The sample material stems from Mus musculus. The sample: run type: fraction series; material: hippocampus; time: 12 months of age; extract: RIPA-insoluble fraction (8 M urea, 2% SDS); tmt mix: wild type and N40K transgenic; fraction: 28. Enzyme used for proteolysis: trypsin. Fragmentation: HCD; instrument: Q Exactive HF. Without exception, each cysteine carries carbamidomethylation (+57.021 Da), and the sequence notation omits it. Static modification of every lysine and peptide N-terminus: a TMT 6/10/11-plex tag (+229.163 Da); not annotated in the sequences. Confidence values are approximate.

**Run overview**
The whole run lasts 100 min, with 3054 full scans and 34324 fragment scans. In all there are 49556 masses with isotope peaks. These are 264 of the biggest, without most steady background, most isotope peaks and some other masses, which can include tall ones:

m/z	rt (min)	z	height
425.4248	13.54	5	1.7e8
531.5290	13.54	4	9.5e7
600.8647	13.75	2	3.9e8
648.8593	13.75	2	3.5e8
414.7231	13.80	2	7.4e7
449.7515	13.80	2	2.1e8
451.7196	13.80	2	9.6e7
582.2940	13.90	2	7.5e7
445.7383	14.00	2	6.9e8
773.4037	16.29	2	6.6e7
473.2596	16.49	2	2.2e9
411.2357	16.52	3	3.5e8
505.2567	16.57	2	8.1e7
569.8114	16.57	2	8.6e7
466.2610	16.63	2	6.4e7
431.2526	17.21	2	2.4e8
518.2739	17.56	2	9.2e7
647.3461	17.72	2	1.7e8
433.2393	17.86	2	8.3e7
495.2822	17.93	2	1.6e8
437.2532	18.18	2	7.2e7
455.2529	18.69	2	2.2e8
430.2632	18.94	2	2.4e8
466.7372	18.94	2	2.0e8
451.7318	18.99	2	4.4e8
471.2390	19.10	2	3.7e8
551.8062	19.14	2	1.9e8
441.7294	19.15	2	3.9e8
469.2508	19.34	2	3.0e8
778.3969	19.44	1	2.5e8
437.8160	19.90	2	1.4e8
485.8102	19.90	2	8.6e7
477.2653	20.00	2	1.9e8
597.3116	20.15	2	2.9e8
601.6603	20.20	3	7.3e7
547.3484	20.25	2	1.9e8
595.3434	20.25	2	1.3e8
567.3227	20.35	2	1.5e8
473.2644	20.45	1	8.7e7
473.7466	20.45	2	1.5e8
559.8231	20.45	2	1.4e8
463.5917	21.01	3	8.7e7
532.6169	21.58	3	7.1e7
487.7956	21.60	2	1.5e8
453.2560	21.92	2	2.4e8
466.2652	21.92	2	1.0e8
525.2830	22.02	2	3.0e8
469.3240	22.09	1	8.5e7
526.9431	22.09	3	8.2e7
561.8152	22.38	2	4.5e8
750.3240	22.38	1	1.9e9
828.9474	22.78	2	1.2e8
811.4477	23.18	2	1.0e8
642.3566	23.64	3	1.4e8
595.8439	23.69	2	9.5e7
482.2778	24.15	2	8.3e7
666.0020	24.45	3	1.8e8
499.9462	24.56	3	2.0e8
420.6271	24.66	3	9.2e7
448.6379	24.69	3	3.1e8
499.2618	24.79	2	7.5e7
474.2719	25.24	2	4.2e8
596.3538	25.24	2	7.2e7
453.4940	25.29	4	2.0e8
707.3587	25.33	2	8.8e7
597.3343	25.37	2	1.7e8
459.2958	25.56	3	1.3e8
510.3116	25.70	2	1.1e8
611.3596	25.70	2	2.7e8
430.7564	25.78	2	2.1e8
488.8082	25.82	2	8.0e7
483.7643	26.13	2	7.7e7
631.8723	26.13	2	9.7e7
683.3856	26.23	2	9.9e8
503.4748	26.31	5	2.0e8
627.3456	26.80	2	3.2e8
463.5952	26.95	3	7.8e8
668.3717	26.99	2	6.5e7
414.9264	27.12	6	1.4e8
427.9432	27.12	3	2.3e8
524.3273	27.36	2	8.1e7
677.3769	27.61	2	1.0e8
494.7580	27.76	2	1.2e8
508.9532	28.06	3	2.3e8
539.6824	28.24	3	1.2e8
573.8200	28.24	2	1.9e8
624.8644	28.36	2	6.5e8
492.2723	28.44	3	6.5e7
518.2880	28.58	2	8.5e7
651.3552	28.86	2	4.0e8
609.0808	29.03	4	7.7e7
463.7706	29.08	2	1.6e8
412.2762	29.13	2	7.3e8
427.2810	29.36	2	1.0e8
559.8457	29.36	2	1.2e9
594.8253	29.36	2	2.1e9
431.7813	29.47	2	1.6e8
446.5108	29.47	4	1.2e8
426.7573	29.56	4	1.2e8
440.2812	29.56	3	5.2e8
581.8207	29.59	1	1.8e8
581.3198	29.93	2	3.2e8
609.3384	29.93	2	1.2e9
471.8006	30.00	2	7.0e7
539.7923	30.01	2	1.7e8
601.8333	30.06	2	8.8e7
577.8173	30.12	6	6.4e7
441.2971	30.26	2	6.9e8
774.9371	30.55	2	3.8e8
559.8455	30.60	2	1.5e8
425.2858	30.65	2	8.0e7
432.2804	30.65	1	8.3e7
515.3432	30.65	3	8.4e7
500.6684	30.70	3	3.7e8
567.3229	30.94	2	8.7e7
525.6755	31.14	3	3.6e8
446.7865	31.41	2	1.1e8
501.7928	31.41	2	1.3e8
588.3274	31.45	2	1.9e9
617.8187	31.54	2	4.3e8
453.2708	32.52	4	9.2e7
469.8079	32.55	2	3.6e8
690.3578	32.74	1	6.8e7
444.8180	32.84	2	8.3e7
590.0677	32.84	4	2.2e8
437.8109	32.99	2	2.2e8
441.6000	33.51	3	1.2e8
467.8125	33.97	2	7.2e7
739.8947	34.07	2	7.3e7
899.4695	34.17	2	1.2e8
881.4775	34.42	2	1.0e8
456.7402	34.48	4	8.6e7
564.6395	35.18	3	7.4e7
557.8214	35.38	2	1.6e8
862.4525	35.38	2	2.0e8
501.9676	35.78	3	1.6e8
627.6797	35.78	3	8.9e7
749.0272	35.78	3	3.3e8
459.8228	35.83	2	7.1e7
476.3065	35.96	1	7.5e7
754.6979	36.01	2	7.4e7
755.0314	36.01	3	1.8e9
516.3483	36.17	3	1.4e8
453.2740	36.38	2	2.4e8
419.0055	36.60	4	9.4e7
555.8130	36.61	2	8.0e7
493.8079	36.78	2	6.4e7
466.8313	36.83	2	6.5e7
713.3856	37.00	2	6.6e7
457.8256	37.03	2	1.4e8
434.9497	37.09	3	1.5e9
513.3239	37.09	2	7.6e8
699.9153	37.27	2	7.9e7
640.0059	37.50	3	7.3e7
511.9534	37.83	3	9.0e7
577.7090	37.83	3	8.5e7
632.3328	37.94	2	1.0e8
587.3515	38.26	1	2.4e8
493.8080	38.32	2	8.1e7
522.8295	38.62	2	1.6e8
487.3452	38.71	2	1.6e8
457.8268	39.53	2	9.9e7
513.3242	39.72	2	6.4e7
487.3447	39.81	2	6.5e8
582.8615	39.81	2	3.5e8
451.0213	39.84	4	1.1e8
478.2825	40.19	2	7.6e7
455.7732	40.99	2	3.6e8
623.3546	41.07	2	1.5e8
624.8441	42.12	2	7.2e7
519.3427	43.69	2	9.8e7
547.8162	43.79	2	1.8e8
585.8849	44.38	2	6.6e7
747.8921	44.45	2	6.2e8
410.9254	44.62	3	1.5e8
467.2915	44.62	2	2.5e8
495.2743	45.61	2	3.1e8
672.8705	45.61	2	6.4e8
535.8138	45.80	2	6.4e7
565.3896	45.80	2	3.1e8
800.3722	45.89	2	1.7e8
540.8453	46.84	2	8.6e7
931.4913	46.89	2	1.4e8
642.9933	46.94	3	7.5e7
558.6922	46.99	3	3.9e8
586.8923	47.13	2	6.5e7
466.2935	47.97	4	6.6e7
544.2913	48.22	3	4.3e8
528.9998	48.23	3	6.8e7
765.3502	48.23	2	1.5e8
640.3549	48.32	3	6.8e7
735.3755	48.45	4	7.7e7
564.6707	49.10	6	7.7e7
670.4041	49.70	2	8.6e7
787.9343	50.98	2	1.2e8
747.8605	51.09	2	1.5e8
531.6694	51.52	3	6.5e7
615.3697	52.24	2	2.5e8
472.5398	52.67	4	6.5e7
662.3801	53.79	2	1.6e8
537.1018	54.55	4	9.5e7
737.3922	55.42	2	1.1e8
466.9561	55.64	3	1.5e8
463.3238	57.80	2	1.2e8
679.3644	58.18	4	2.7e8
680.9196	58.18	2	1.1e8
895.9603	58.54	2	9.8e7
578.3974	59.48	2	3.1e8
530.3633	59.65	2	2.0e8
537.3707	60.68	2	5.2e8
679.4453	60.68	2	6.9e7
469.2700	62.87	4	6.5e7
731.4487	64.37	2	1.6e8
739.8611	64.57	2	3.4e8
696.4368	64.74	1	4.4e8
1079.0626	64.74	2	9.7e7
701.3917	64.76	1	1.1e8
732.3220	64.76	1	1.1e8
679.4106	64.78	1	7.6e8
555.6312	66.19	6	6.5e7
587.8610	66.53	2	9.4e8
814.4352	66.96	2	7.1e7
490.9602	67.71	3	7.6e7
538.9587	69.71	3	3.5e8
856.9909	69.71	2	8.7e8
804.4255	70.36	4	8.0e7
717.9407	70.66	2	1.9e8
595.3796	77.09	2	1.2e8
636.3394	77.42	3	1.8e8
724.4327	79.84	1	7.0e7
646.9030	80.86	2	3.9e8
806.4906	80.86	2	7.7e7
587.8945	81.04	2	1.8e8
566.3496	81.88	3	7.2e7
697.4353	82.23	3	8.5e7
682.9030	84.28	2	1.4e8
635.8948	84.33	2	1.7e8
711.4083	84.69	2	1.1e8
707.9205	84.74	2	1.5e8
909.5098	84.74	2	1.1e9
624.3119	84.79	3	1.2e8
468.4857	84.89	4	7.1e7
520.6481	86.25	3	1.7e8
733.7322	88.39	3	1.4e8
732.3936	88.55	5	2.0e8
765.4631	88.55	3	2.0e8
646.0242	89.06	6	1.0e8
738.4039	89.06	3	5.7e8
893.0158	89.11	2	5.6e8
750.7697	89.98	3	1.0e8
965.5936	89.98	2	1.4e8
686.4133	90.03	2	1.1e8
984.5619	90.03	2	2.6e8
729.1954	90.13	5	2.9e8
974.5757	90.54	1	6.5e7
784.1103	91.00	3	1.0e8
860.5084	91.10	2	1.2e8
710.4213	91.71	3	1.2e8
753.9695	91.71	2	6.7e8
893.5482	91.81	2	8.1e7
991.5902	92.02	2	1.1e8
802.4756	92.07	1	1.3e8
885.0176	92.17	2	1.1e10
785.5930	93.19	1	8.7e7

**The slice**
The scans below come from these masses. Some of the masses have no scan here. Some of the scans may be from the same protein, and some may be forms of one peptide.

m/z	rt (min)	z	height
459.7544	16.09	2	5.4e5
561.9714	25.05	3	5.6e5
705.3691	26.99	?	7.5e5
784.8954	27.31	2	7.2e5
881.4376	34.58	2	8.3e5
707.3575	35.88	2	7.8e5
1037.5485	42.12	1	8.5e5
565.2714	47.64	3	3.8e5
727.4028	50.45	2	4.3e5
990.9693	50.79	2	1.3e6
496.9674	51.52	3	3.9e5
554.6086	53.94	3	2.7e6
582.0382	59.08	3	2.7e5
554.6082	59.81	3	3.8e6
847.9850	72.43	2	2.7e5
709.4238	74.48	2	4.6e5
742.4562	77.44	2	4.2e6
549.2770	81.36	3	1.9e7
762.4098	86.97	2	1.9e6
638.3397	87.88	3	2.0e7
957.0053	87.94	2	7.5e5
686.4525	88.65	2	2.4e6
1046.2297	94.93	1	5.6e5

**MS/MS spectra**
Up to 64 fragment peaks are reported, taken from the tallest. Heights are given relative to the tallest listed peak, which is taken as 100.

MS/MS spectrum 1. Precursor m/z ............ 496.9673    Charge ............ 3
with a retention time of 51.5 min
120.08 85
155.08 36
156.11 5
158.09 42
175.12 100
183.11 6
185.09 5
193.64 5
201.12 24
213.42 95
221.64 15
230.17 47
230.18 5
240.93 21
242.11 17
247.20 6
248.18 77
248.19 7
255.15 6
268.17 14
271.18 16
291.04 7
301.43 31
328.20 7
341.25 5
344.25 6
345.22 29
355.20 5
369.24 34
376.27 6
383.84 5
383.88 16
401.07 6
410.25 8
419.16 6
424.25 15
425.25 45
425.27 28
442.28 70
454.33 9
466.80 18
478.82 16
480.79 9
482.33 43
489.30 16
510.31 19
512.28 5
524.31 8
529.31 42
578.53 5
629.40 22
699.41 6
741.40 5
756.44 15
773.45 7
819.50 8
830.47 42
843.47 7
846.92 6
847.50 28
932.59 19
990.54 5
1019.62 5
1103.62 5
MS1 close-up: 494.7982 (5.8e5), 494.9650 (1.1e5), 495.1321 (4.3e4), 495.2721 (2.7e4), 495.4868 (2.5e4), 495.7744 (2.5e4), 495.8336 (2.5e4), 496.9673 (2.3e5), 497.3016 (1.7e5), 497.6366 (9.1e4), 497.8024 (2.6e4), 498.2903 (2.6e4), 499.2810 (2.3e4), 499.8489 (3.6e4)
Suggested sequence: RIFSGGLSPGLR, very strong, 99%
Protein: TBC1 domain family member 17 (Tbc1d17, Q8BYH7)
Assigned peaks: {"y1": 175.12, "F immonium": 120.08, "y4": 442.28, "intact tag": 230.17, "y4-NH3": 425.25, "b2-NH3": 482.33, "y5": 529.31, "b6-NH3": 830.47, "y1-NH3": 158.09, "int PG": 155.08, "y3": 345.22, "b6": 847.50, "int LS": 201.12, "b3-NH3": 629.40, "int SPG": 242.11, "y2-NH3": 271.18, "y8": 756.44, "y4++": 221.64, "b6++": 424.25, "int PGL": 268.17, "b7++": 480.79, "b8++": 524.31, "a6": 819.50, "y9": 843.47, "b5-NH3": 773.45, "y3-NH3": 328.20, "y7": 699.41, "int LS-H2O": 183.11, "int GLSP": 355.20, "int SP": 185.09, "y5-NH3": 512.28, "y11": 1103.62, "b1++": 193.64, "y10": 990.54}

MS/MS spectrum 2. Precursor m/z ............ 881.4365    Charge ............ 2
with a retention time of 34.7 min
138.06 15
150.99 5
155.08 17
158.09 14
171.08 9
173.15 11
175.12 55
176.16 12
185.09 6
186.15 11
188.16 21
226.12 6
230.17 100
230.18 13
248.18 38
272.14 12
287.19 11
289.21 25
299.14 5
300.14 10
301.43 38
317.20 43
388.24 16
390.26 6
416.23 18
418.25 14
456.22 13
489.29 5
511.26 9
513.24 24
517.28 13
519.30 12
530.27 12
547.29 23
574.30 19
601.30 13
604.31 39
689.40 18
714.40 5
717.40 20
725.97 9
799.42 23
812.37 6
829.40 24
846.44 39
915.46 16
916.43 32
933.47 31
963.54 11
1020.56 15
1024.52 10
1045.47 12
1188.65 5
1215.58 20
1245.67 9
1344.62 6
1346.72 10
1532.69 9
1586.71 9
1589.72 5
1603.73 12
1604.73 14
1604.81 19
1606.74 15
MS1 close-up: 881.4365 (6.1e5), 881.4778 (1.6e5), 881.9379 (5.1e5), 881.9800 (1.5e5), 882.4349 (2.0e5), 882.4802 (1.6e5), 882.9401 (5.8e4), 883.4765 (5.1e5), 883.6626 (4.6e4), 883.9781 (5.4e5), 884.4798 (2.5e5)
Suggested sequence: STEGLESPMAGPSNR, very strong, 99%
Protein: E3 ubiquitin-protein ligase HECW1 (Hecw1, Q8K4P8)
Assigned peaks: {"intact tag": 230.17, "y1": 175.12, "b1": 317.20, "b4": 604.31, "b6": 846.44, "y9": 916.43, "b7": 933.47, "a1": 289.21, "y8": 829.40, "y5-NH3": 513.24, "b3": 547.29, "y12": 1215.58, "b5": 717.40, "a5": 689.40, "int GP": 155.08, "b7-H2O": 915.46, "b2": 418.25, "y1-NH3": 158.09, "y6": 601.30, "y4-NH3": 456.22, "y2-NH3": 272.14, "y10": 1045.47, "a3": 519.30, "y5": 530.27, "int PMA": 300.14, "int AGP": 226.12, "int SP": 185.09, "a2": 390.26, "y8-NH3": 812.37, "y13": 1344.62, "int PSN": 299.14}
Probable second peptide in the scan: GETGPAGPAGPIGPAGAR (2+, m/z 881.48): b2 416.23, b3 517.28, b4 574.30, b7 799.42, y11 963.54, y12 1020.56, b10 1024.52, y14 1188.65, y15 1245.67, y16 1346.72

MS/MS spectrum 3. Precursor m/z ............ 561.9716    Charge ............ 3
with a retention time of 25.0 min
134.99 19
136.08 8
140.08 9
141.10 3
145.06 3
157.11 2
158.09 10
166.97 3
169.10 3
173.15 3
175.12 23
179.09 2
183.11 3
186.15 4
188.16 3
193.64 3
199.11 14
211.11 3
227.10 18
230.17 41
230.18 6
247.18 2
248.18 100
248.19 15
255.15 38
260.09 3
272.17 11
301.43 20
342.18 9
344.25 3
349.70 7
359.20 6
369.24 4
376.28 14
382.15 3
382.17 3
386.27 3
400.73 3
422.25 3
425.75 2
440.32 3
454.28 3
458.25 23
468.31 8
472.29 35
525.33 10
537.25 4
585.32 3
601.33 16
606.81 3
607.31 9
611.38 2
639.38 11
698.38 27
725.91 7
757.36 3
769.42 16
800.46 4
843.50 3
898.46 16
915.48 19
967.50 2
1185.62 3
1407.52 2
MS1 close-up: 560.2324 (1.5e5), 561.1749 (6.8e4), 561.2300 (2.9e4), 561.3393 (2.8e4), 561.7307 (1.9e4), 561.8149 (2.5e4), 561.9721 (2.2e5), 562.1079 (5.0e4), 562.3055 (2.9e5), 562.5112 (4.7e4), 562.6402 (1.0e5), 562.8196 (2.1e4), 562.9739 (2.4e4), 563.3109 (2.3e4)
Suggested sequence: RVGNSGDAPELSPR, very strong, 99%
Protein: Leucine zipper protein 1 (Luzp1, Q8R4U7)
Assigned peaks: {"intact tag": 230.17, "y2-NH3": 255.15, "y4": 472.29, "y6": 698.38, "b7++": 458.25, "y1": 175.12, "b7": 915.48, "int PE": 227.10, "y7": 769.42, "b7-NH3": 898.46, "y5": 601.33, "int PE-CO": 199.11, "y2": 272.17, "b4-NH3": 639.38, "b3-NH3": 525.33, "y1-NH3": 158.09, "y3-NH3": 342.18, "b2-NH3": 468.31, "y6++": 349.70, "y3": 359.20, "b6": 800.46, "y4-H2O": 454.28, "b1": 386.27, "int SGD": 260.09, "int SG": 145.06, "b10++": 606.81, "b6++": 400.73, "int AP": 169.10, "b1++": 193.64, "int AP-CO": 141.10, "y1-H2O": 157.11}

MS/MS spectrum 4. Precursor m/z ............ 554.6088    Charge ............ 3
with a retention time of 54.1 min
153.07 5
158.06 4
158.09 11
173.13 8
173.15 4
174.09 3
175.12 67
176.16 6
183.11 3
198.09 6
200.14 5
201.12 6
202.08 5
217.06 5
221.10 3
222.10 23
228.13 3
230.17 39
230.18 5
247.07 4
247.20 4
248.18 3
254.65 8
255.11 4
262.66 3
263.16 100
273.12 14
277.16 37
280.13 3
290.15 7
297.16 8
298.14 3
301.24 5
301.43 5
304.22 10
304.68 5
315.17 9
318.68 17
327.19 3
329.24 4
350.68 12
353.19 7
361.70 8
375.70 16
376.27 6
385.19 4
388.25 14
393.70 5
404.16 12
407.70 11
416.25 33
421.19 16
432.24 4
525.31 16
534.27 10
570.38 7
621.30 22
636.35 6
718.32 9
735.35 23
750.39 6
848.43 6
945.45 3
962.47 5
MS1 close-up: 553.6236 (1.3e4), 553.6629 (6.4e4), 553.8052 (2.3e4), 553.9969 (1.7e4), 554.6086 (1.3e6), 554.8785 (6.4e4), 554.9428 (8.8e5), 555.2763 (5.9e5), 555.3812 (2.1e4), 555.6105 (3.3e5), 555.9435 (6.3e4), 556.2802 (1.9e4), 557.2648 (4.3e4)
Suggested sequence: WHM[+15.9949]NLNSLMDR, very strong, 99%
Protein: Endonuclease domain-containing 1 protein (Endod1, Q8C522)
Assigned peaks: {"y1": 175.12, "intact tag": 230.17, "b2++": 277.16, "b1": 416.25, "y6": 735.35, "y5": 621.30, "y3": 421.19, "a2": 525.31, "y2-NH3": 273.12, "a1": 388.25, "b3++": 350.68, "y3-NH3": 404.16, "b4++": 407.70, "y1-NH3": 158.09, "y4": 534.27, "int LNS": 315.17, "y6-NH3": 718.32, "int SL-CO": 173.13, "int LNS-H2O": 297.16, "y2": 290.15, "int SL": 201.12, "y7": 848.43, "b4-CH4SO": 750.39, "b3-CH4SO": 636.35, "int NL-CO": 200.14, "y8": 962.47, "int NS": 202.08, "int MD": 247.07, "int NL": 228.13, "y8-NH3": 945.45, "int SL-H2O": 183.11, "int NS-CO": 174.09}

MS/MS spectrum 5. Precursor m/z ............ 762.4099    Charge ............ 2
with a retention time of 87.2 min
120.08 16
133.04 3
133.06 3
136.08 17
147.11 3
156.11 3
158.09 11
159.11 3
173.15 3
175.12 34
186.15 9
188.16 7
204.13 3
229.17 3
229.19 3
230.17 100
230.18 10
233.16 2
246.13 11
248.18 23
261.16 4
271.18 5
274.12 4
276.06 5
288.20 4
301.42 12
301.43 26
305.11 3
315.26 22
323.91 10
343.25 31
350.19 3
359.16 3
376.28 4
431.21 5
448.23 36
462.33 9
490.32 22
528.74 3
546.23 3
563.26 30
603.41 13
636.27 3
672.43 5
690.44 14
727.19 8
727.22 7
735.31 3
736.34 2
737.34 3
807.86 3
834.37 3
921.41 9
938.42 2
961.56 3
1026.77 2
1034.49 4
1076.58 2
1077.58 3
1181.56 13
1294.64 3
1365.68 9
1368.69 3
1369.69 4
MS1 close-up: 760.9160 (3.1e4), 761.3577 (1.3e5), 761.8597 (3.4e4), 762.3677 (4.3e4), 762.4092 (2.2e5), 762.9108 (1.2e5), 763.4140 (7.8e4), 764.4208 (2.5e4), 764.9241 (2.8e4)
Suggested sequence: LFLSVGDDCLR, very strong, 99%
Protein: Nucleolar protein 11 (Nol11, Q8BJW5)
Assigned peaks: {"intact tag": 230.17, "y3": 448.23, "y1": 175.12, "b1": 343.25, "y4": 563.26, "b2": 490.32, "a1": 315.26, "F immonium": 120.08, "b4": 690.44, "b3": 603.41, "y10": 1181.56, "y1-NH3": 158.09, "int CL-CO": 246.13, "a2": 462.33, "y8": 921.41, "y2-NH3": 271.18, "y3-NH3": 431.21, "b4-H2O": 672.43, "int DC": 276.06, "y2": 288.20, "int CL": 274.12, "y9": 1034.49, "int FL": 261.16, "y6": 735.31, "C(cam) immonium": 133.04, "y7": 834.37, "y4-NH3": 546.23, "y6-H2O++": 359.16, "b7": 961.56, "b8 13C": 1077.58, "b8": 1076.58, "int FL-CO": 233.16}

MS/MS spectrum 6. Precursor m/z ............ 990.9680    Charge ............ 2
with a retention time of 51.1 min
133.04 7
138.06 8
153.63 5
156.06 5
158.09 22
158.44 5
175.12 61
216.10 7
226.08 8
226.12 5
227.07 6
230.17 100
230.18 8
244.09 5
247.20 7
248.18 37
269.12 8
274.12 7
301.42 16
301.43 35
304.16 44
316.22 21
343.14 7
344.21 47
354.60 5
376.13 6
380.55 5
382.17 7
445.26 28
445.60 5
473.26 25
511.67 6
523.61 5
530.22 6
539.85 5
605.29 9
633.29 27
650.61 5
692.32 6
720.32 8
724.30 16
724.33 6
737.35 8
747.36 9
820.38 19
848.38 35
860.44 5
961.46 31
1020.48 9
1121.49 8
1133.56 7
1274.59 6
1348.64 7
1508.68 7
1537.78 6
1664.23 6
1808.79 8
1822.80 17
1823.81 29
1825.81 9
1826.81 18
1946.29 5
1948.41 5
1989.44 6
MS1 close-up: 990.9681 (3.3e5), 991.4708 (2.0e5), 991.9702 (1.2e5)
Suggested sequence: NECSQLCLSLNEER, very strong, 99%
Protein: Leucine zipper protein 1 (Luzp1, Q8R4U7)
Assigned peaks: {"intact tag": 230.17, "y1": 175.12, "b1": 344.21, "y2": 304.16, "b5": 848.38, "b6": 961.46, "a2": 445.26, "b3": 633.29, "b2": 473.26, "y1-NH3": 158.09, "a1": 316.22, "a5": 820.38, "y8": 1020.48, "a3": 605.29, "y6": 747.36, "b7": 1121.49, "b4": 720.32, "int NE-H2O": 226.08, "int LC": 274.12, "y12": 1508.68, "y11": 1348.64, "C(cam) immonium": 133.04, "y9": 1133.56, "int SQ": 216.10, "int CSQ": 376.13, "a4": 692.32, "y4-NH3": 530.22, "int NE": 244.09, "y7": 860.44}

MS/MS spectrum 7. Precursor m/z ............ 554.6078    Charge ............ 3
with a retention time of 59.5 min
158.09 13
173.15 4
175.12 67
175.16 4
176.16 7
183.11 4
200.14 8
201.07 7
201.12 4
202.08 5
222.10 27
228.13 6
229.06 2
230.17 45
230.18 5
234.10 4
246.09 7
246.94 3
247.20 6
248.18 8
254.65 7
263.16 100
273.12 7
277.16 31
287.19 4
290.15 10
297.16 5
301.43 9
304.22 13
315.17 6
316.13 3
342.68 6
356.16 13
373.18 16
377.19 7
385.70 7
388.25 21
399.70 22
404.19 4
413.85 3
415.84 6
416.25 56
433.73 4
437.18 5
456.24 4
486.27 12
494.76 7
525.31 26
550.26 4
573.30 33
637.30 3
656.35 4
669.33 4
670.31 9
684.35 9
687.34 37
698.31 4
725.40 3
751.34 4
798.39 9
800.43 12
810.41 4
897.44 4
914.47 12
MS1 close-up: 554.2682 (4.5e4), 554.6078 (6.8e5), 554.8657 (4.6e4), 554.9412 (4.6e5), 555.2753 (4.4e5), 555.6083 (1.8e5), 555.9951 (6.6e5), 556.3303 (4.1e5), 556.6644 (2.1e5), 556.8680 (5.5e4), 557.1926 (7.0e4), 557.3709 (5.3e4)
The same precursor as scan 4, but 5 min later. A modification may sit on another residue here, which would move the fragments between the two sites. Recurring here: scan 4's b1, b2++, y1 and y2.
Suggested sequence: WHMNLNSLM[+15.9949]DR, very strong, 99%
Protein: Endonuclease domain-containing 1 protein (Endod1, Q8C522)
Assigned peaks: {"y1": 175.12, "b1": 416.25, "intact tag": 230.17, "y6-CH4SO": 687.34, "y5-CH4SO": 573.30, "b2++": 277.16, "a2": 525.31, "b4++": 399.70, "a1": 388.25, "y3-CH4SO": 373.18, "y1-NH3": 158.09, "y7-CH4SO": 800.43, "y8-CH4SO": 914.47, "y4-CH4SO": 486.27, "y2": 290.15, "b4": 798.39, "b3": 684.35, "y2-NH3": 273.12, "int LNS": 315.17, "b3++": 342.68, "y3": 437.18, "int LNS-H2O": 297.16, "y6": 751.34, "b5++": 456.24, "y4": 550.26, "a3": 656.35, "y5": 637.30}

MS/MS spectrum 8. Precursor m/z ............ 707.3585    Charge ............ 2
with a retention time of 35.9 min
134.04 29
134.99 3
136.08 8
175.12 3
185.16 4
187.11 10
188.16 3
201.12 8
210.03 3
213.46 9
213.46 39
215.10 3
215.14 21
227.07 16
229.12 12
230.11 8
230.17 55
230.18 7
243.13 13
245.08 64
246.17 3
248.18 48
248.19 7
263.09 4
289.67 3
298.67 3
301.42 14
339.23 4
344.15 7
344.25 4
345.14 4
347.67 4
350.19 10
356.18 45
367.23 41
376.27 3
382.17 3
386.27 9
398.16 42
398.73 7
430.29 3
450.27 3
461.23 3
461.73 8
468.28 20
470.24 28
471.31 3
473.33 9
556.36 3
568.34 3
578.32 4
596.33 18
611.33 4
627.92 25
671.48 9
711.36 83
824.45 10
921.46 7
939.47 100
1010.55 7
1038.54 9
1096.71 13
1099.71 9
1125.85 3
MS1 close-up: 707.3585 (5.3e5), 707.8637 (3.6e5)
Suggested sequence: HTQDIDVIED, very strong, 99%
Protein: Endonuclease domain-containing 1 protein (Endod1, Q8C522)
Assigned peaks: {"b6": 939.47, "b4": 711.36, "y2-H2O": 245.08, "intact tag": 230.17, "b1": 367.23, "y1": 134.04, "b6++": 470.24, "int IE-CO": 215.14, "b2": 468.28, "b3": 596.33, "int IE": 243.13, "int DI": 229.12, "b5": 824.45, "int DV-CO": 187.11, "b7": 1038.54, "int TQ": 230.11, "b6-NH3++": 461.73, "int DI-CO": 201.12, "b6-H2O": 921.46, "a7": 1010.55, "int DID": 344.15, "a1": 339.23, "y2": 263.09, "b3-H2O": 578.32, "int TQD": 345.14, "b2-H2O": 450.27, "b6-H2O++": 461.23, "a3": 568.34, "int DV": 215.10}

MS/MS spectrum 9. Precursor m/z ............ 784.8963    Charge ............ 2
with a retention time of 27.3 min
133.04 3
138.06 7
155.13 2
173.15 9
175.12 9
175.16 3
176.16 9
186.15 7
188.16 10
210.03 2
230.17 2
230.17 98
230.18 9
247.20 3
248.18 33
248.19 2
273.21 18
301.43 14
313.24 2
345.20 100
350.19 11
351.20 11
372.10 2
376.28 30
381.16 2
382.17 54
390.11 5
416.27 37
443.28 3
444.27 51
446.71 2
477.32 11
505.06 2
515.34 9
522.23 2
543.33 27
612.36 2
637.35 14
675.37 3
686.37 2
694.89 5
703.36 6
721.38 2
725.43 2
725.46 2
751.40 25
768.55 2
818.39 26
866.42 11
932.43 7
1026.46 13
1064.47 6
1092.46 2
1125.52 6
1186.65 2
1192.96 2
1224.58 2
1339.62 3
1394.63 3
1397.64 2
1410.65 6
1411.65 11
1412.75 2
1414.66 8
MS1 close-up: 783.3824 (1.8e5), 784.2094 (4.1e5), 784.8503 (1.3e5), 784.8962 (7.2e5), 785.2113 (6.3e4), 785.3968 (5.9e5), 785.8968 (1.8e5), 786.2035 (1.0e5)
Suggested sequence: DVVCDNCTK, very strong, 99%
Protein: Ubiquitin carboxyl-terminal hydrolase 30 (Usp30, Q3UN04)
Assigned peaks: {"b1": 345.20, "intact tag": 230.17, "b2": 444.27, "a2": 416.27, "y1": 376.28, "b3": 543.33, "b5": 818.39, "y4": 751.40, "y3": 637.35, "y6": 1026.46, "y5": 866.42, "y2": 477.32, "a3": 515.34, "b6": 932.43, "b4": 703.36, "y7": 1125.52, "a7": 1064.47, "int CDN": 390.11, "C(cam) immonium": 133.04, "a4": 675.37, "y8": 1224.58, "b7": 1092.46}

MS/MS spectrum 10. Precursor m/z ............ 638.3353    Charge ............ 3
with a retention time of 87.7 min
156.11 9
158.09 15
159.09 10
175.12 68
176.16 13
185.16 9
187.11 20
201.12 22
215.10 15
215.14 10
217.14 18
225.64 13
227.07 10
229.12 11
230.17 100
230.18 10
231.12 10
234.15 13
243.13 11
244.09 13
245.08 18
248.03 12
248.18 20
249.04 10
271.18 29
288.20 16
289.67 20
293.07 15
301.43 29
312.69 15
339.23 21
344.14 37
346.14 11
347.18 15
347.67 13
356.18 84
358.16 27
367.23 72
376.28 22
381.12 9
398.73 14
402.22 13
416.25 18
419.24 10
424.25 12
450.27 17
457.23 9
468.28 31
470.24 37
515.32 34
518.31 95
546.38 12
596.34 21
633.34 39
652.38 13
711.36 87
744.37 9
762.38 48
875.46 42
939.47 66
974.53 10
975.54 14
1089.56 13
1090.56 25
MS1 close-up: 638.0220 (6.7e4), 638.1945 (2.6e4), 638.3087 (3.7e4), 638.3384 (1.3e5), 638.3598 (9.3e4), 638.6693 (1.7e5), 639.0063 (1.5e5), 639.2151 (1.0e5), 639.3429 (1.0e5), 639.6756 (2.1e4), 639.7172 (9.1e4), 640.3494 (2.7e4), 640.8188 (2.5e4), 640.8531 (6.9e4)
Against scan 8, the neutral mass is about 499.28 Da heavier. The peaks in common include that scan's b1, b2, b3, b4, b6 and b6++. Shifted by that mass: scan 8's y1 to 633.34 (y5 here), y2 to 762.38 (y6 here).
Suggested sequence: HTQDIDVIEDVMLR, strong, 90%
Protein: Endonuclease domain-containing 1 protein (Endod1, Q8C522)
Assigned peaks: {"intact tag": 230.17, "y4": 518.31, "b4": 711.36, "b4++": 356.18, "b1": 367.23, "y1": 175.12, "b6": 939.47, "y6": 762.38, "y7": 875.46, "y5": 633.34, "int DID": 344.14, "b6++": 470.24, "b2": 468.28, "y2-NH3": 271.18, "int IED": 358.16, "int DI-CO": 201.12, "b3": 596.34, "a1": 339.23, "int DV-CO": 187.11, "b3-H2O++": 289.67, "int ED": 245.08, "b2-H2O": 450.27, "y2": 288.20, "int DV": 215.10, "y1-NH3": 158.09, "b4-H2O++": 347.18, "y3-NH3": 402.22, "y9": 1089.56, "b2-H2O++": 225.64, "b4-NH3++": 347.67, "int QD": 244.09, "int DI": 229.12, "int IE": 243.13, "int DVM": 346.14, "y8": 974.53, "int ED-H2O": 227.07, "int IE-CO": 215.14, "y3": 419.24, "int VM": 231.12, "y6-H2O": 744.37, "int DVIE": 457.23}

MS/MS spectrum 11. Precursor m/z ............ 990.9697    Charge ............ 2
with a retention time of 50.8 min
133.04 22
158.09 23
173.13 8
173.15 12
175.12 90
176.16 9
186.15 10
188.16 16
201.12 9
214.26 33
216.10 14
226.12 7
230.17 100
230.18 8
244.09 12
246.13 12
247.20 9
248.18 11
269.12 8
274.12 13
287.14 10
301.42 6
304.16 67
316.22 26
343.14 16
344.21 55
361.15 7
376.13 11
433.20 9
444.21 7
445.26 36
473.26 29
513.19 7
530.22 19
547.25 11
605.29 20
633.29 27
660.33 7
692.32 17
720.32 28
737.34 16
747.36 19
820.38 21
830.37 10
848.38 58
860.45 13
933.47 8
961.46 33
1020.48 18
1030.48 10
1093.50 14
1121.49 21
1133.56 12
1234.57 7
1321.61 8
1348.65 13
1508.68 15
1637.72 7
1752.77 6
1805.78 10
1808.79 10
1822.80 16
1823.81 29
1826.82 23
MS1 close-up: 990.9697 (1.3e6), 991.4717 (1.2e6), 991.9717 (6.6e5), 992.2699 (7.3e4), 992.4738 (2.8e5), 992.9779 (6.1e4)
Same precursor as scan 6 and at about the same time. Shared peaks include scan 6's y1, y2, y6, y7, y8, y9, y11 and y12.
Suggested sequence: NECSQLCLSLNEER, very strong, 99%
Protein: Leucine zipper protein 1 (Luzp1, Q8R4U7)
Assigned peaks: {"intact tag": 230.17, "y1": 175.12, "y2": 304.16, "b5": 848.38, "b1": 344.21, "a2": 445.26, "b6": 961.46, "b2": 473.26, "b4": 720.32, "b3": 633.29, "a1": 316.22, "y1-NH3": 158.09, "C(cam) immonium": 133.04, "a5": 820.38, "b7": 1121.49, "a3": 605.29, "y6": 747.36, "y4-NH3": 530.22, "y8": 1020.48, "a4": 692.32, "int CLS-H2O": 343.14, "y12": 1508.68, "a7": 1093.50, "int SQ": 216.10, "y7": 860.45, "y11": 1348.65, "int LC": 274.12, "y9": 1133.56, "int LC-CO": 246.13, "int NE": 244.09, "int CSQ": 376.13, "y4": 547.25, "b5-H2O": 830.37, "y2-NH3": 287.14, "int LS": 201.12, "y3": 433.20, "int LS-CO": 173.13, "b9": 1321.61, "a6": 933.47, "int CLS": 361.15, "b8": 1234.57, "int SLNE": 444.21, "y5": 660.33, "y13": 1637.72}

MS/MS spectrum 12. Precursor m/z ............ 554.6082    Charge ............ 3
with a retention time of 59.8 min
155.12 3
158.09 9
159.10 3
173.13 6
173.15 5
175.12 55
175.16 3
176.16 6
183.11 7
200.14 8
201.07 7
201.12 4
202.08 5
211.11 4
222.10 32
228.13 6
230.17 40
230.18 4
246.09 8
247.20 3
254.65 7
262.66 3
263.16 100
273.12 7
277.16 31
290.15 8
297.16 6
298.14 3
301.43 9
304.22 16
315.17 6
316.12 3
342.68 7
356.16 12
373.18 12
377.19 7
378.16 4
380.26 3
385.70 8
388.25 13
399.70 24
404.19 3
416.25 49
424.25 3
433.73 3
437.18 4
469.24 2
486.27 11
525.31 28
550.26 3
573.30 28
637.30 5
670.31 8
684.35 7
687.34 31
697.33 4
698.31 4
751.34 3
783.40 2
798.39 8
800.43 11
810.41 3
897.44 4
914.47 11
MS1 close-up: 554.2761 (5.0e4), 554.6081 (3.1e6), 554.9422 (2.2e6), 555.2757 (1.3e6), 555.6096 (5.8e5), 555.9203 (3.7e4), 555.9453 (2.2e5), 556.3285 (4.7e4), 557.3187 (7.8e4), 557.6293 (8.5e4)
Same precursor as scan 7 and at about the same time. Shared peaks include scan 7's b4, b4++, y1, y2, y3, y4, y5 and y6.
Suggested sequence: WHMNLNSLM[+15.9949]DR, very strong, 99%
Protein: Endonuclease domain-containing 1 protein (Endod1, Q8C522)
Assigned peaks: {"y1": 175.12, "b1": 416.25, "intact tag": 230.17, "y6-CH4SO": 687.34, "b2++": 277.16, "a2": 525.31, "y5-CH4SO": 573.30, "b4++": 399.70, "a1": 388.25, "y3-CH4SO": 373.18, "y7-CH4SO": 800.43, "y8-CH4SO": 914.47, "y4-CH4SO": 486.27, "y1-NH3": 158.09, "y2": 290.15, "b4": 798.39, "b3++": 342.68, "b3": 684.35, "y2-NH3": 273.12, "int LNS-H2O": 297.16, "int LNS": 315.17, "y5": 637.30, "y3": 437.18, "y4": 550.26, "y6": 751.34}

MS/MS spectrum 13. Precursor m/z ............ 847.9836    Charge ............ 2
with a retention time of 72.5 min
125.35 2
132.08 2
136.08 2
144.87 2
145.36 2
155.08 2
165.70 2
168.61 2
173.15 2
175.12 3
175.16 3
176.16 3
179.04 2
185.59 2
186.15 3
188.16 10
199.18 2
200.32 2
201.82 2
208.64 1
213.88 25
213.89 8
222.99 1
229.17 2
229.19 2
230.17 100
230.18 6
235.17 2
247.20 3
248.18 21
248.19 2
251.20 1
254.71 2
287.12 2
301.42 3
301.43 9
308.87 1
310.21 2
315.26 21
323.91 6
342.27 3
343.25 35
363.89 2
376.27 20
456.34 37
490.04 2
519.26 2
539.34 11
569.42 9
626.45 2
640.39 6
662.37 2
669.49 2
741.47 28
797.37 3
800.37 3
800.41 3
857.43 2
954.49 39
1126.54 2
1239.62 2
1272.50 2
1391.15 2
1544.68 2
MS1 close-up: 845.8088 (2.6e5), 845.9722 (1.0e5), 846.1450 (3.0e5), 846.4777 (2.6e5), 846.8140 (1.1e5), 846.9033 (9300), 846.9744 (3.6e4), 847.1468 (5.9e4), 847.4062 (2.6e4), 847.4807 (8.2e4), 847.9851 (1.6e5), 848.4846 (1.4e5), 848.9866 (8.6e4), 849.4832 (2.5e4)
Suggested sequence: ILIGDPGCTYK, very strong, 99%
Protein: Alpha-ketoglutarate-dependent dioxygenase FTO (Fto, Q8BGW1)
Assigned peaks: {"intact tag": 230.17, "y6": 954.49, "b2": 456.34, "b1": 343.25, "b5": 741.47, "a1": 315.26, "y1": 376.27, "y2": 539.34, "b3": 569.42, "y3": 640.39, "y4": 800.41, "b4": 626.45, "y8": 1126.54, "y9": 1239.62, "y5": 857.43, "int PG": 155.08, "Y immonium": 136.08}

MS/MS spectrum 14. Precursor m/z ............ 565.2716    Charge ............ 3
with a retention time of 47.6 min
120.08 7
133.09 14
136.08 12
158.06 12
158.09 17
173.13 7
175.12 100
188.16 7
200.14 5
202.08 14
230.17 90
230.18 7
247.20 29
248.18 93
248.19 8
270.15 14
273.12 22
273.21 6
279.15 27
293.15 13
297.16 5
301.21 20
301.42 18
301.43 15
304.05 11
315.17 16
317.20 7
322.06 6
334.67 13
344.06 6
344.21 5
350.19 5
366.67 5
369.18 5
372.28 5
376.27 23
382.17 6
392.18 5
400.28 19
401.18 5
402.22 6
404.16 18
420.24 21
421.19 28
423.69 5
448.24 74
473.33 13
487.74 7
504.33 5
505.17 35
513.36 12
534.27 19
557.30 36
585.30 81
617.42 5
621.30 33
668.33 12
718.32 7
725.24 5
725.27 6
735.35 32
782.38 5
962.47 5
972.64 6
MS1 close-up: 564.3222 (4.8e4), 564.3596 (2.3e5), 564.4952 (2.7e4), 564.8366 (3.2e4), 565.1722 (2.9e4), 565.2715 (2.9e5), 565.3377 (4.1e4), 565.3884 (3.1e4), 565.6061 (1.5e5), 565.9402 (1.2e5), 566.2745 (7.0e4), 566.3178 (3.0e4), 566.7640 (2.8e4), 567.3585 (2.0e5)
Against scan 4, this peptide measures about 31.99 Da heavier. The peaks in common include that scan's y1, y3, y4, y5, y6 and y8. Shifted by that mass, divided by the ion's charge: that scan's b1 to 448.24, b2++ to 293.15, b3++ to 366.67, b4++ to 423.69.
Suggested sequence: W[+31.9898]HM[+15.9949]NLNSLMDR, strong, 90%
Protein: Endonuclease domain-containing 1 protein (Endod1, Q8C522)
Assigned peaks: {"y1": 175.12, "intact tag": 230.17, "b2": 585.30, "b1": 448.24, "a2": 557.30, "y5": 621.30, "y6": 735.35, "y3": 421.19, "y2-NH3": 273.12, "a1": 420.24, "y4": 534.27, "y3-NH3": 404.16, "y1-NH3": 158.09, "int LNS": 315.17, "int NS": 202.08, "b2++": 293.15, "b3-CH4SO": 668.33, "y6-NH3": 718.32, "b4-CH4SO": 782.38, "y8": 962.47, "b3++": 366.67, "int LNS-H2O": 297.16, "b4++": 423.69}

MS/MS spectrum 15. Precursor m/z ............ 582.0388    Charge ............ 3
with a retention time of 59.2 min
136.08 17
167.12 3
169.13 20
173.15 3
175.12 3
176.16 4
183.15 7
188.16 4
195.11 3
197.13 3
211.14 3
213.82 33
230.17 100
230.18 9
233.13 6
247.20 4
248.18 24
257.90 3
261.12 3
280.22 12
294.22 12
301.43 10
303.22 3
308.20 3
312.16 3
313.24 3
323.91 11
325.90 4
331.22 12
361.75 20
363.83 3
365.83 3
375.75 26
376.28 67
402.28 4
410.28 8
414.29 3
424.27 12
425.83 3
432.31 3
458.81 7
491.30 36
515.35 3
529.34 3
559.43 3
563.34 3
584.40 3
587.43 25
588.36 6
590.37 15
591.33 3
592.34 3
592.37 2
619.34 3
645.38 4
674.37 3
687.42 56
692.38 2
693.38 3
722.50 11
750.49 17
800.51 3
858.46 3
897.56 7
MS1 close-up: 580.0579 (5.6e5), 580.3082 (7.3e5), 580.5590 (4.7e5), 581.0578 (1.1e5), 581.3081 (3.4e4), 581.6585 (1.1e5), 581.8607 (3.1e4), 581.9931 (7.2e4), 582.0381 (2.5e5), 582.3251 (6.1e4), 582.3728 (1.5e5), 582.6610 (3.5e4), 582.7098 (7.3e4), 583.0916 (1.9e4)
Suggested sequence: KYPPLPVDK, very strong, 99%
Protein: Receptor-type tyrosine-protein phosphatase alpha (Ptpra, P18052)
Assigned peaks: {"intact tag": 230.17, "y1": 376.28, "y4": 687.42, "y2": 491.30, "b2++": 375.75, "b1": 587.43, "int PV-CO": 169.13, "b2": 750.49, "Y immonium": 136.08, "y3": 590.37, "b1++": 294.22, "b3++": 424.27, "a2": 722.50, "int PL-CO": 183.15, "y6": 897.56, "int YP-CO": 233.13, "int PP-CO": 167.12, "int PP": 195.11, "int YP": 261.12, "a1": 559.43, "int PL": 211.14, "y5": 800.51, "int PVD": 312.16, "int PPLPVD": 619.34, "int PPL": 308.20, "b5++": 529.34, "int PV": 197.13}

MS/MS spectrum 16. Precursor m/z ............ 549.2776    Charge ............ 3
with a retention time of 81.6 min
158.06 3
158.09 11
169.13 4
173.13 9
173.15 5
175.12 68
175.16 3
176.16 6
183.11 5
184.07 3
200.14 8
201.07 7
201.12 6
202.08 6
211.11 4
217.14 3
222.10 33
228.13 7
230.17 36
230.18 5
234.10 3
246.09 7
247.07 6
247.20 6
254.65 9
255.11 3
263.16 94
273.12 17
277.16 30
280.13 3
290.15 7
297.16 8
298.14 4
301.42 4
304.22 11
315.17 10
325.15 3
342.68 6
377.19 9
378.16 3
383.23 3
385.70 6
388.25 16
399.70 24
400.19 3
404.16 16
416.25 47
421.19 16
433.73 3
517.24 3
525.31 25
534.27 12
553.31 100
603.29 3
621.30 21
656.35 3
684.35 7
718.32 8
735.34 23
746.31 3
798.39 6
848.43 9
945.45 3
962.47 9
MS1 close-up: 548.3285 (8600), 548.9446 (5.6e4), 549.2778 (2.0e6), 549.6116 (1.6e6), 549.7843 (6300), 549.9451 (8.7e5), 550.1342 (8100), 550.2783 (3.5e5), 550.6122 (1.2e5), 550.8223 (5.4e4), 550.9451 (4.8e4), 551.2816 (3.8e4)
Compared with scan 7, this peptide measures about 15.99 Da lighter. Shared peaks include that scan's b1, b2++, b3, b3++, b4, b4++, y1 and y2. Shifted by that mass: scan 7's y3 to 421.19, y4 to 534.27, y5 to 621.30, y6 to 735.34.
Suggested sequence: WHMNLNSLMDR, very strong, 99%
Protein: Endonuclease domain-containing 1 protein (Endod1, Q8C522)
Assigned peaks: {"b2": 553.31, "y1": 175.12, "b1": 416.25, "intact tag": 230.17, "b2++": 277.16, "a2": 525.31, "b4++": 399.70, "y6": 735.34, "y5": 621.30, "y2-NH3": 273.12, "y3-NH3": 404.16, "y3": 421.19, "a1": 388.25, "y4": 534.27, "y1-NH3": 158.09, "int LNS": 315.17, "y7": 848.43, "int SL-CO": 173.13, "y8": 962.47, "y6-NH3": 718.32, "int LNS-H2O": 297.16, "int NL-CO": 200.14, "int MN": 246.09, "int NL": 228.13, "y2": 290.15, "b3": 684.35, "int MD": 247.07, "b4": 798.39, "int NS": 202.08, "b3++": 342.68, "int SL": 201.12, "int SL-H2O": 183.11, "y5-H2O": 603.29, "y4-NH3": 517.24, "y8-NH3": 945.45, "a3": 656.35, "int NS-H2O": 184.07}

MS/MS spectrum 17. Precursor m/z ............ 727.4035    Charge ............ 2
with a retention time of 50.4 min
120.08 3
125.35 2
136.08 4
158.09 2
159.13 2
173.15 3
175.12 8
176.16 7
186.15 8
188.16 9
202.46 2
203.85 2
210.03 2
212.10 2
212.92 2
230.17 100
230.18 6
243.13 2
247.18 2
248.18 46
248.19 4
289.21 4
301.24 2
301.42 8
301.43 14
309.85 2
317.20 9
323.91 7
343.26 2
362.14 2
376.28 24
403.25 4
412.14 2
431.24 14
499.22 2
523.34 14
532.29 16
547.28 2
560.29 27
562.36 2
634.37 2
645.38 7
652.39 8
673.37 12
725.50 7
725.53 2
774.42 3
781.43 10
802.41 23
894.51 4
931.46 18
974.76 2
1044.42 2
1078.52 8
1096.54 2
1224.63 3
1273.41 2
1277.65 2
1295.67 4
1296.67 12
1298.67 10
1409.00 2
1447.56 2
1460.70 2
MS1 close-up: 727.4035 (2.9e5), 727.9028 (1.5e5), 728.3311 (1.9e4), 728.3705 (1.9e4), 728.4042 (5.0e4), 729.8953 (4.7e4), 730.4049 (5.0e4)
Suggested sequence: SNELEEFK, very strong, 99%
Protein: Band 4.1-like protein 5 (Epb41l5, Q8BGS1)
Assigned peaks: {"intact tag": 230.17, "b3": 560.29, "y1": 376.28, "b5": 802.41, "b6": 931.46, "a3": 532.29, "y2": 523.34, "b2": 431.24, "b4": 673.37, "y4": 781.43, "b1": 317.20, "y3": 652.39, "b7": 1078.52, "a4": 645.38, "a1": 289.21, "a2": 403.25, "y5": 894.51, "F immonium": 120.08, "a5": 774.42, "y3-H2O": 634.37}

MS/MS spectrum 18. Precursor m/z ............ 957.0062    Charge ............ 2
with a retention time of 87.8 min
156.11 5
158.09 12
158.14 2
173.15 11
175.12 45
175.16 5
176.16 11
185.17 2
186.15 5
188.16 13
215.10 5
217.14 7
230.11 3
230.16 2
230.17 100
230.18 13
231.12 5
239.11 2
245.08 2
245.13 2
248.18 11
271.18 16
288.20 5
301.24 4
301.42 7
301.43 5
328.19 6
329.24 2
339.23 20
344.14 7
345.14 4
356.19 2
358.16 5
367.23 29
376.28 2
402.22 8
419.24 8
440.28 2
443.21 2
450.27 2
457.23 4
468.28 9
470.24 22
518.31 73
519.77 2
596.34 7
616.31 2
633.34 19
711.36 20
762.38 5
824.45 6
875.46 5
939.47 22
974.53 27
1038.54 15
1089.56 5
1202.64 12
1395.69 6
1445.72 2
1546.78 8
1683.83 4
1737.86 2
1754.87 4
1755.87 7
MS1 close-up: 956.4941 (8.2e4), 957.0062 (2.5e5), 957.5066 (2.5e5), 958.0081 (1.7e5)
Same neutral mass as scan 10, at another charge and at about the same time. The peaks in common include scan 10's y2, y3, y4, y5, y6, y7, y8 and y9.
Suggested sequence: HTQDIDVIEDVMLR, very strong, 99%
Protein: Endonuclease domain-containing 1 protein (Endod1, Q8C522)
Assigned peaks: {"intact tag": 230.17, "y4": 518.31, "y1": 175.12, "b1": 367.23, "y8": 974.53, "b6": 939.47, "b4": 711.36, "a1": 339.23, "y5": 633.34, "y2-NH3": 271.18, "b7": 1038.54, "y10": 1202.64, "y1-NH3": 158.09, "b2": 468.28, "y3": 419.24, "y3-NH3": 402.22, "y13": 1546.78, "int ML-CO": 217.14, "b3": 596.34, "int DID": 344.14, "b5": 824.45, "int IDV": 328.19, "b10": 1395.69, "int IED": 358.16, "y7": 875.46, "y6": 762.38, "y2": 288.20, "int VM": 231.12, "y9": 1089.56, "int DV": 215.10, "int TQD": 345.14, "int DVIE": 457.23, "int TQ": 230.11, "y12": 1445.72, "b7++": 519.77, "y5-NH3": 616.31, "int ED": 245.08, "int DIDV": 443.21, "b2-H2O": 450.27, "a2": 440.28, "int ML": 245.13}

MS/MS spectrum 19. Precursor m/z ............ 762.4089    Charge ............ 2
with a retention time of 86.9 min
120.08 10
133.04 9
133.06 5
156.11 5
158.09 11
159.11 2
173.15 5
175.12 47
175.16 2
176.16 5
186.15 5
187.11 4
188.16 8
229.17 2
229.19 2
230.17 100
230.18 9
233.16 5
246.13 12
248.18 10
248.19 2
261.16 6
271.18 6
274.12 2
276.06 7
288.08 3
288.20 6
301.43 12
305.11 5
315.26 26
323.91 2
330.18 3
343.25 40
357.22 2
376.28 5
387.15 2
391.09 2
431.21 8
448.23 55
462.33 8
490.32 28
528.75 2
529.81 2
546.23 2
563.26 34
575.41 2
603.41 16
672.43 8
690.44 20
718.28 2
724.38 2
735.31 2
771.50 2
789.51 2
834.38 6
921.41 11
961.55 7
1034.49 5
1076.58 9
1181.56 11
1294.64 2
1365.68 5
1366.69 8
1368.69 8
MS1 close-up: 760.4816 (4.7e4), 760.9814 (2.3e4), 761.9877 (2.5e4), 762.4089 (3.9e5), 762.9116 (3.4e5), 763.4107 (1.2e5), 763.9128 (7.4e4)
The same precursor as scan 5 and at about the same time. Recurring here: scan 5's y2, y3, y4, y6, y7, y8, y9 and y10.
Suggested sequence: LFLSVGDDCLR, very strong, 99%
Protein: Nucleolar protein 11 (Nol11, Q8BJW5)
Assigned peaks: {"intact tag": 230.17, "y3": 448.23, "y1": 175.12, "b1": 343.25, "y4": 563.26, "b2": 490.32, "a1": 315.26, "b4": 690.44, "b3": 603.41, "int CL-CO": 246.13, "y1-NH3": 158.09, "y10": 1181.56, "y8": 921.41, "F immonium": 120.08, "b8": 1076.58, "C(cam) immonium": 133.04, "a2": 462.33, "b4-H2O": 672.43, "y3-NH3": 431.21, "int DC": 276.06, "b7": 961.55, "y7": 834.38, "y2": 288.20, "y2-NH3": 271.18, "int FL": 261.16, "y9": 1034.49, "int FL-CO": 233.16, "int SV": 187.11, "int GDD": 288.08, "b5-H2O": 771.50, "b5": 789.51, "int SV-CO": 159.11, "a3": 575.41, "int CL": 274.12, "y6": 735.31, "y4-NH3": 546.23, "y6-NH3": 718.28, "int VGDD": 387.15, "int DDC": 391.09}

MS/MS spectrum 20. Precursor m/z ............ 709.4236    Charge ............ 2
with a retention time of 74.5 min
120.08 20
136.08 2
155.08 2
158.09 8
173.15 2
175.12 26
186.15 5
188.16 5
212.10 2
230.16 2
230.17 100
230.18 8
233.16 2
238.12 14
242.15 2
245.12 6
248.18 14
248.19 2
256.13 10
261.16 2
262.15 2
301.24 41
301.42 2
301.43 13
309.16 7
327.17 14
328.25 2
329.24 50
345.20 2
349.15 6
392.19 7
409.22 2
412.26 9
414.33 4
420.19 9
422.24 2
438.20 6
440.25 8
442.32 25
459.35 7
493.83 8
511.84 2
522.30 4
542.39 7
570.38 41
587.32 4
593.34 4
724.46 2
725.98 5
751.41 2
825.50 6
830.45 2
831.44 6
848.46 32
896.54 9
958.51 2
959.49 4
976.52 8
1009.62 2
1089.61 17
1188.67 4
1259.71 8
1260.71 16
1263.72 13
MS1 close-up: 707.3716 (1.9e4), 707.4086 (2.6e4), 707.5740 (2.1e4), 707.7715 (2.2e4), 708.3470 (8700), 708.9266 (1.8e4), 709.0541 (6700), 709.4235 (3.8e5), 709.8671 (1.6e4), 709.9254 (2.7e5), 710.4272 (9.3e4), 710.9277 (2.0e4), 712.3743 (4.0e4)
Suggested sequence: VLQPGTALFSR, very strong, 99%
Protein: Guanine nucleotide exchange factor MSS4 (Rabif, Q91X96)
Assigned peaks: {"intact tag": 230.17, "b1": 329.24, "b3": 570.38, "a1": 301.24, "y8": 848.46, "y1": 175.12, "b2": 442.32, "F immonium": 120.08, "y10": 1089.61, "int PGT-H2O": 238.12, "int PGTA": 327.17, "int PGT": 256.13, "b7": 896.54, "y9": 976.52, "y1-NH3": 158.09, "int PGTAL": 440.25, "a3": 542.39, "y3-NH3": 392.19, "b6": 825.50, "y2-NH3": 245.12, "y8-NH3": 831.44, "int PGTALF": 587.32, "y9-NH3": 959.49, "y5": 593.34, "a2": 414.33, "y4": 522.30, "y2": 262.15, "b8": 1009.62, "y3": 409.22, "int LQ": 242.15, "int LF": 261.16, "b5": 724.46, "y7": 751.41, "int LF-CO": 233.16, "y9-H2O": 958.51, "y8-H2O": 830.45, "int PG": 155.08}

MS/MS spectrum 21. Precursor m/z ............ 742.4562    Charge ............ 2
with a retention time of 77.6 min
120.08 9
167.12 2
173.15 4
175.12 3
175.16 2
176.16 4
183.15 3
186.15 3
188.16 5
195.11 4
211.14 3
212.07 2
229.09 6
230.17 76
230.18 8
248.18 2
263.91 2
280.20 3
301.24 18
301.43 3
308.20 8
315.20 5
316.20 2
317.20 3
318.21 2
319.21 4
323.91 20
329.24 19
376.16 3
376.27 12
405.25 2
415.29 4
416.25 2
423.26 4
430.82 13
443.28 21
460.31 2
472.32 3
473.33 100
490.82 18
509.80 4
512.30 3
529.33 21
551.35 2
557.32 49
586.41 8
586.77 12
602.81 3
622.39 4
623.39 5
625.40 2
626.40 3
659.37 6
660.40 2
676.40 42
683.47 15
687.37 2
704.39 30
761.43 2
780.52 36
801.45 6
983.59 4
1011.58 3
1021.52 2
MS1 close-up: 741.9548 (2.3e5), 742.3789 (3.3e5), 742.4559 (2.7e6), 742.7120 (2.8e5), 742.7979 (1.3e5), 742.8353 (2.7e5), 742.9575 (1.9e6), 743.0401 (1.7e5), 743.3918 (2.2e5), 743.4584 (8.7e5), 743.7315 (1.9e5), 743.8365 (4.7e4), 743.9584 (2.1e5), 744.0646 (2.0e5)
Suggested sequence: VNNFPPLPK, very strong, 99%
Protein: Secretory carrier-associated membrane protein 5 (Scamp5, Q9JKD3)
Assigned peaks: {"y2": 473.33, "intact tag": 230.17, "b3": 557.32, "a4": 676.40, "y5": 780.52, "b4": 704.39, "b2": 443.28, "a3": 529.33, "b1": 329.24, "a1": 301.24, "y4": 683.47, "y1": 376.27, "F immonium": 120.08, "y3": 586.41, "int PPL": 308.20, "b5": 801.45, "int NN": 229.09, "a7": 983.59, "a2": 415.29, "int PP": 195.11, "int NNF": 376.16, "int PL-CO": 183.15, "b7": 1011.58, "int PL": 211.14, "b4-NH3": 687.37, "int PPLP": 405.25, "int PP-CO": 167.12}

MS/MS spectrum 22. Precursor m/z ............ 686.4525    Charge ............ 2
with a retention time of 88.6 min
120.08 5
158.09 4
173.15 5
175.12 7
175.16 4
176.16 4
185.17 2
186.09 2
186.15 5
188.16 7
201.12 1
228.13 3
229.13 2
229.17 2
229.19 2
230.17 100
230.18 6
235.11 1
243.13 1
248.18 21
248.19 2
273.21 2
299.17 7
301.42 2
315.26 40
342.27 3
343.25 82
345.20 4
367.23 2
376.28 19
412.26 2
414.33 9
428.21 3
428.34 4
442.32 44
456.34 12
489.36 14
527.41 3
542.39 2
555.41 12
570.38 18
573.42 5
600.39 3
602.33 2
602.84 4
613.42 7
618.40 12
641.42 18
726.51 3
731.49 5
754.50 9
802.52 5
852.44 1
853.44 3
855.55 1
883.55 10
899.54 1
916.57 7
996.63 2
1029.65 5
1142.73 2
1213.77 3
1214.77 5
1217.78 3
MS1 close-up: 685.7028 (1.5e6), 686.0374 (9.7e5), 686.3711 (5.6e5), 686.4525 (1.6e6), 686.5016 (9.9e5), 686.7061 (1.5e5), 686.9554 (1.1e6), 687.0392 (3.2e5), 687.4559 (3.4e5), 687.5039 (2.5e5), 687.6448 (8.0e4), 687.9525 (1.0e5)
Suggested sequence: LINAIELK, very strong, 99%
Protein: Methionine--tRNA ligase, cytoplasmic (Mars1, Q68FL6)
Assigned peaks: {"intact tag": 230.17, "b1": 343.25, "a1": 315.26, "y1": 376.28, "b3": 570.38, "b4": 641.42, "y2": 489.36, "y3": 618.40, "b2": 456.34, "b6": 883.55, "b5": 754.50, "a4": 613.42, "y6": 916.57, "int INA": 299.17, "y4": 731.49, "y5": 802.52, "y7": 1029.65, "a2": 428.34, "int NA-CO": 158.09, "int IN": 228.13, "y3-H2O": 600.39, "a5": 726.51, "int NAIE": 428.21, "a3": 542.39, "b7": 996.63, "int NA": 186.09, "int INAI": 412.26, "int IE": 243.13, "y6-NH3": 899.54, "a6": 855.55}

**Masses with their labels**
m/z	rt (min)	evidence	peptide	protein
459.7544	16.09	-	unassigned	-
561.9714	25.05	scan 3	RVGNSGDAPELSPR	Luzp1
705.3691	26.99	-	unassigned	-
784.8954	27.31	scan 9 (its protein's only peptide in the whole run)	DVVCDNCTK	Usp30 (rests on one peptide)
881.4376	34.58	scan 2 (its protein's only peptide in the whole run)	STEGLESPMAGPSNR	Hecw1 (rests on one peptide)
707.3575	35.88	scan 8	HTQDIDVIED	Endod1
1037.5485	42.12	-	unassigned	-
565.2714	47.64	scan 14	W[+31.9898]HM[+15.9949]NLNSLMDR	Endod1
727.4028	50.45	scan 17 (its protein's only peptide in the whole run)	SNELEEFK	Epb41l5 (rests on one peptide)
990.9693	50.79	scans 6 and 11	NECSQLCLSLNEER	Luzp1
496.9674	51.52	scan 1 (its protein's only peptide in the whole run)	RIFSGGLSPGLR	Tbc1d17 (rests on one peptide)
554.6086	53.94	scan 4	WHM[+15.9949]NLNSLMDR	Endod1
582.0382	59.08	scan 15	KYPPLPVDK	Ptpra
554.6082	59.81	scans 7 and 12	WHMNLNSLM[+15.9949]DR	Endod1
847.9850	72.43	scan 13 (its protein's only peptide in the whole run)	ILIGDPGCTYK	Fto (rests on one peptide)
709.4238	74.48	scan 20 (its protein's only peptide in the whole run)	VLQPGTALFSR	Rabif (rests on one peptide)
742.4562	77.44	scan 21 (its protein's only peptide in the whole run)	VNNFPPLPK	Scamp5 (rests on one peptide)
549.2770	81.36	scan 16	WHMNLNSLMDR	Endod1
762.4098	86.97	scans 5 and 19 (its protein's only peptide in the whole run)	LFLSVGDDCLR	Nol11 (rests on one peptide)
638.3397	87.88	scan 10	HTQDIDVIEDVMLR	Endod1
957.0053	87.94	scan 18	HTQDIDVIEDVMLR	Endod1
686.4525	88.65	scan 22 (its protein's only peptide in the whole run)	LINAIELK	Mars1 (rests on one peptide)
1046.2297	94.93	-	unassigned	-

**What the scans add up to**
- Scans 3, 6 and 11: 2 peptides of Leucine zipper protein 1 (Luzp1, Q8R4U7). These scans cover residues 132-145 and 971-984 of its 1068 residues.
- Scans 4, 7, 8, 10, 12, 14, 16 and 18: 3 peptides of Endonuclease domain-containing 1 protein (Endod1, Q8C522). These scans cover residues 174-184 and 239-252 of its 501 residues.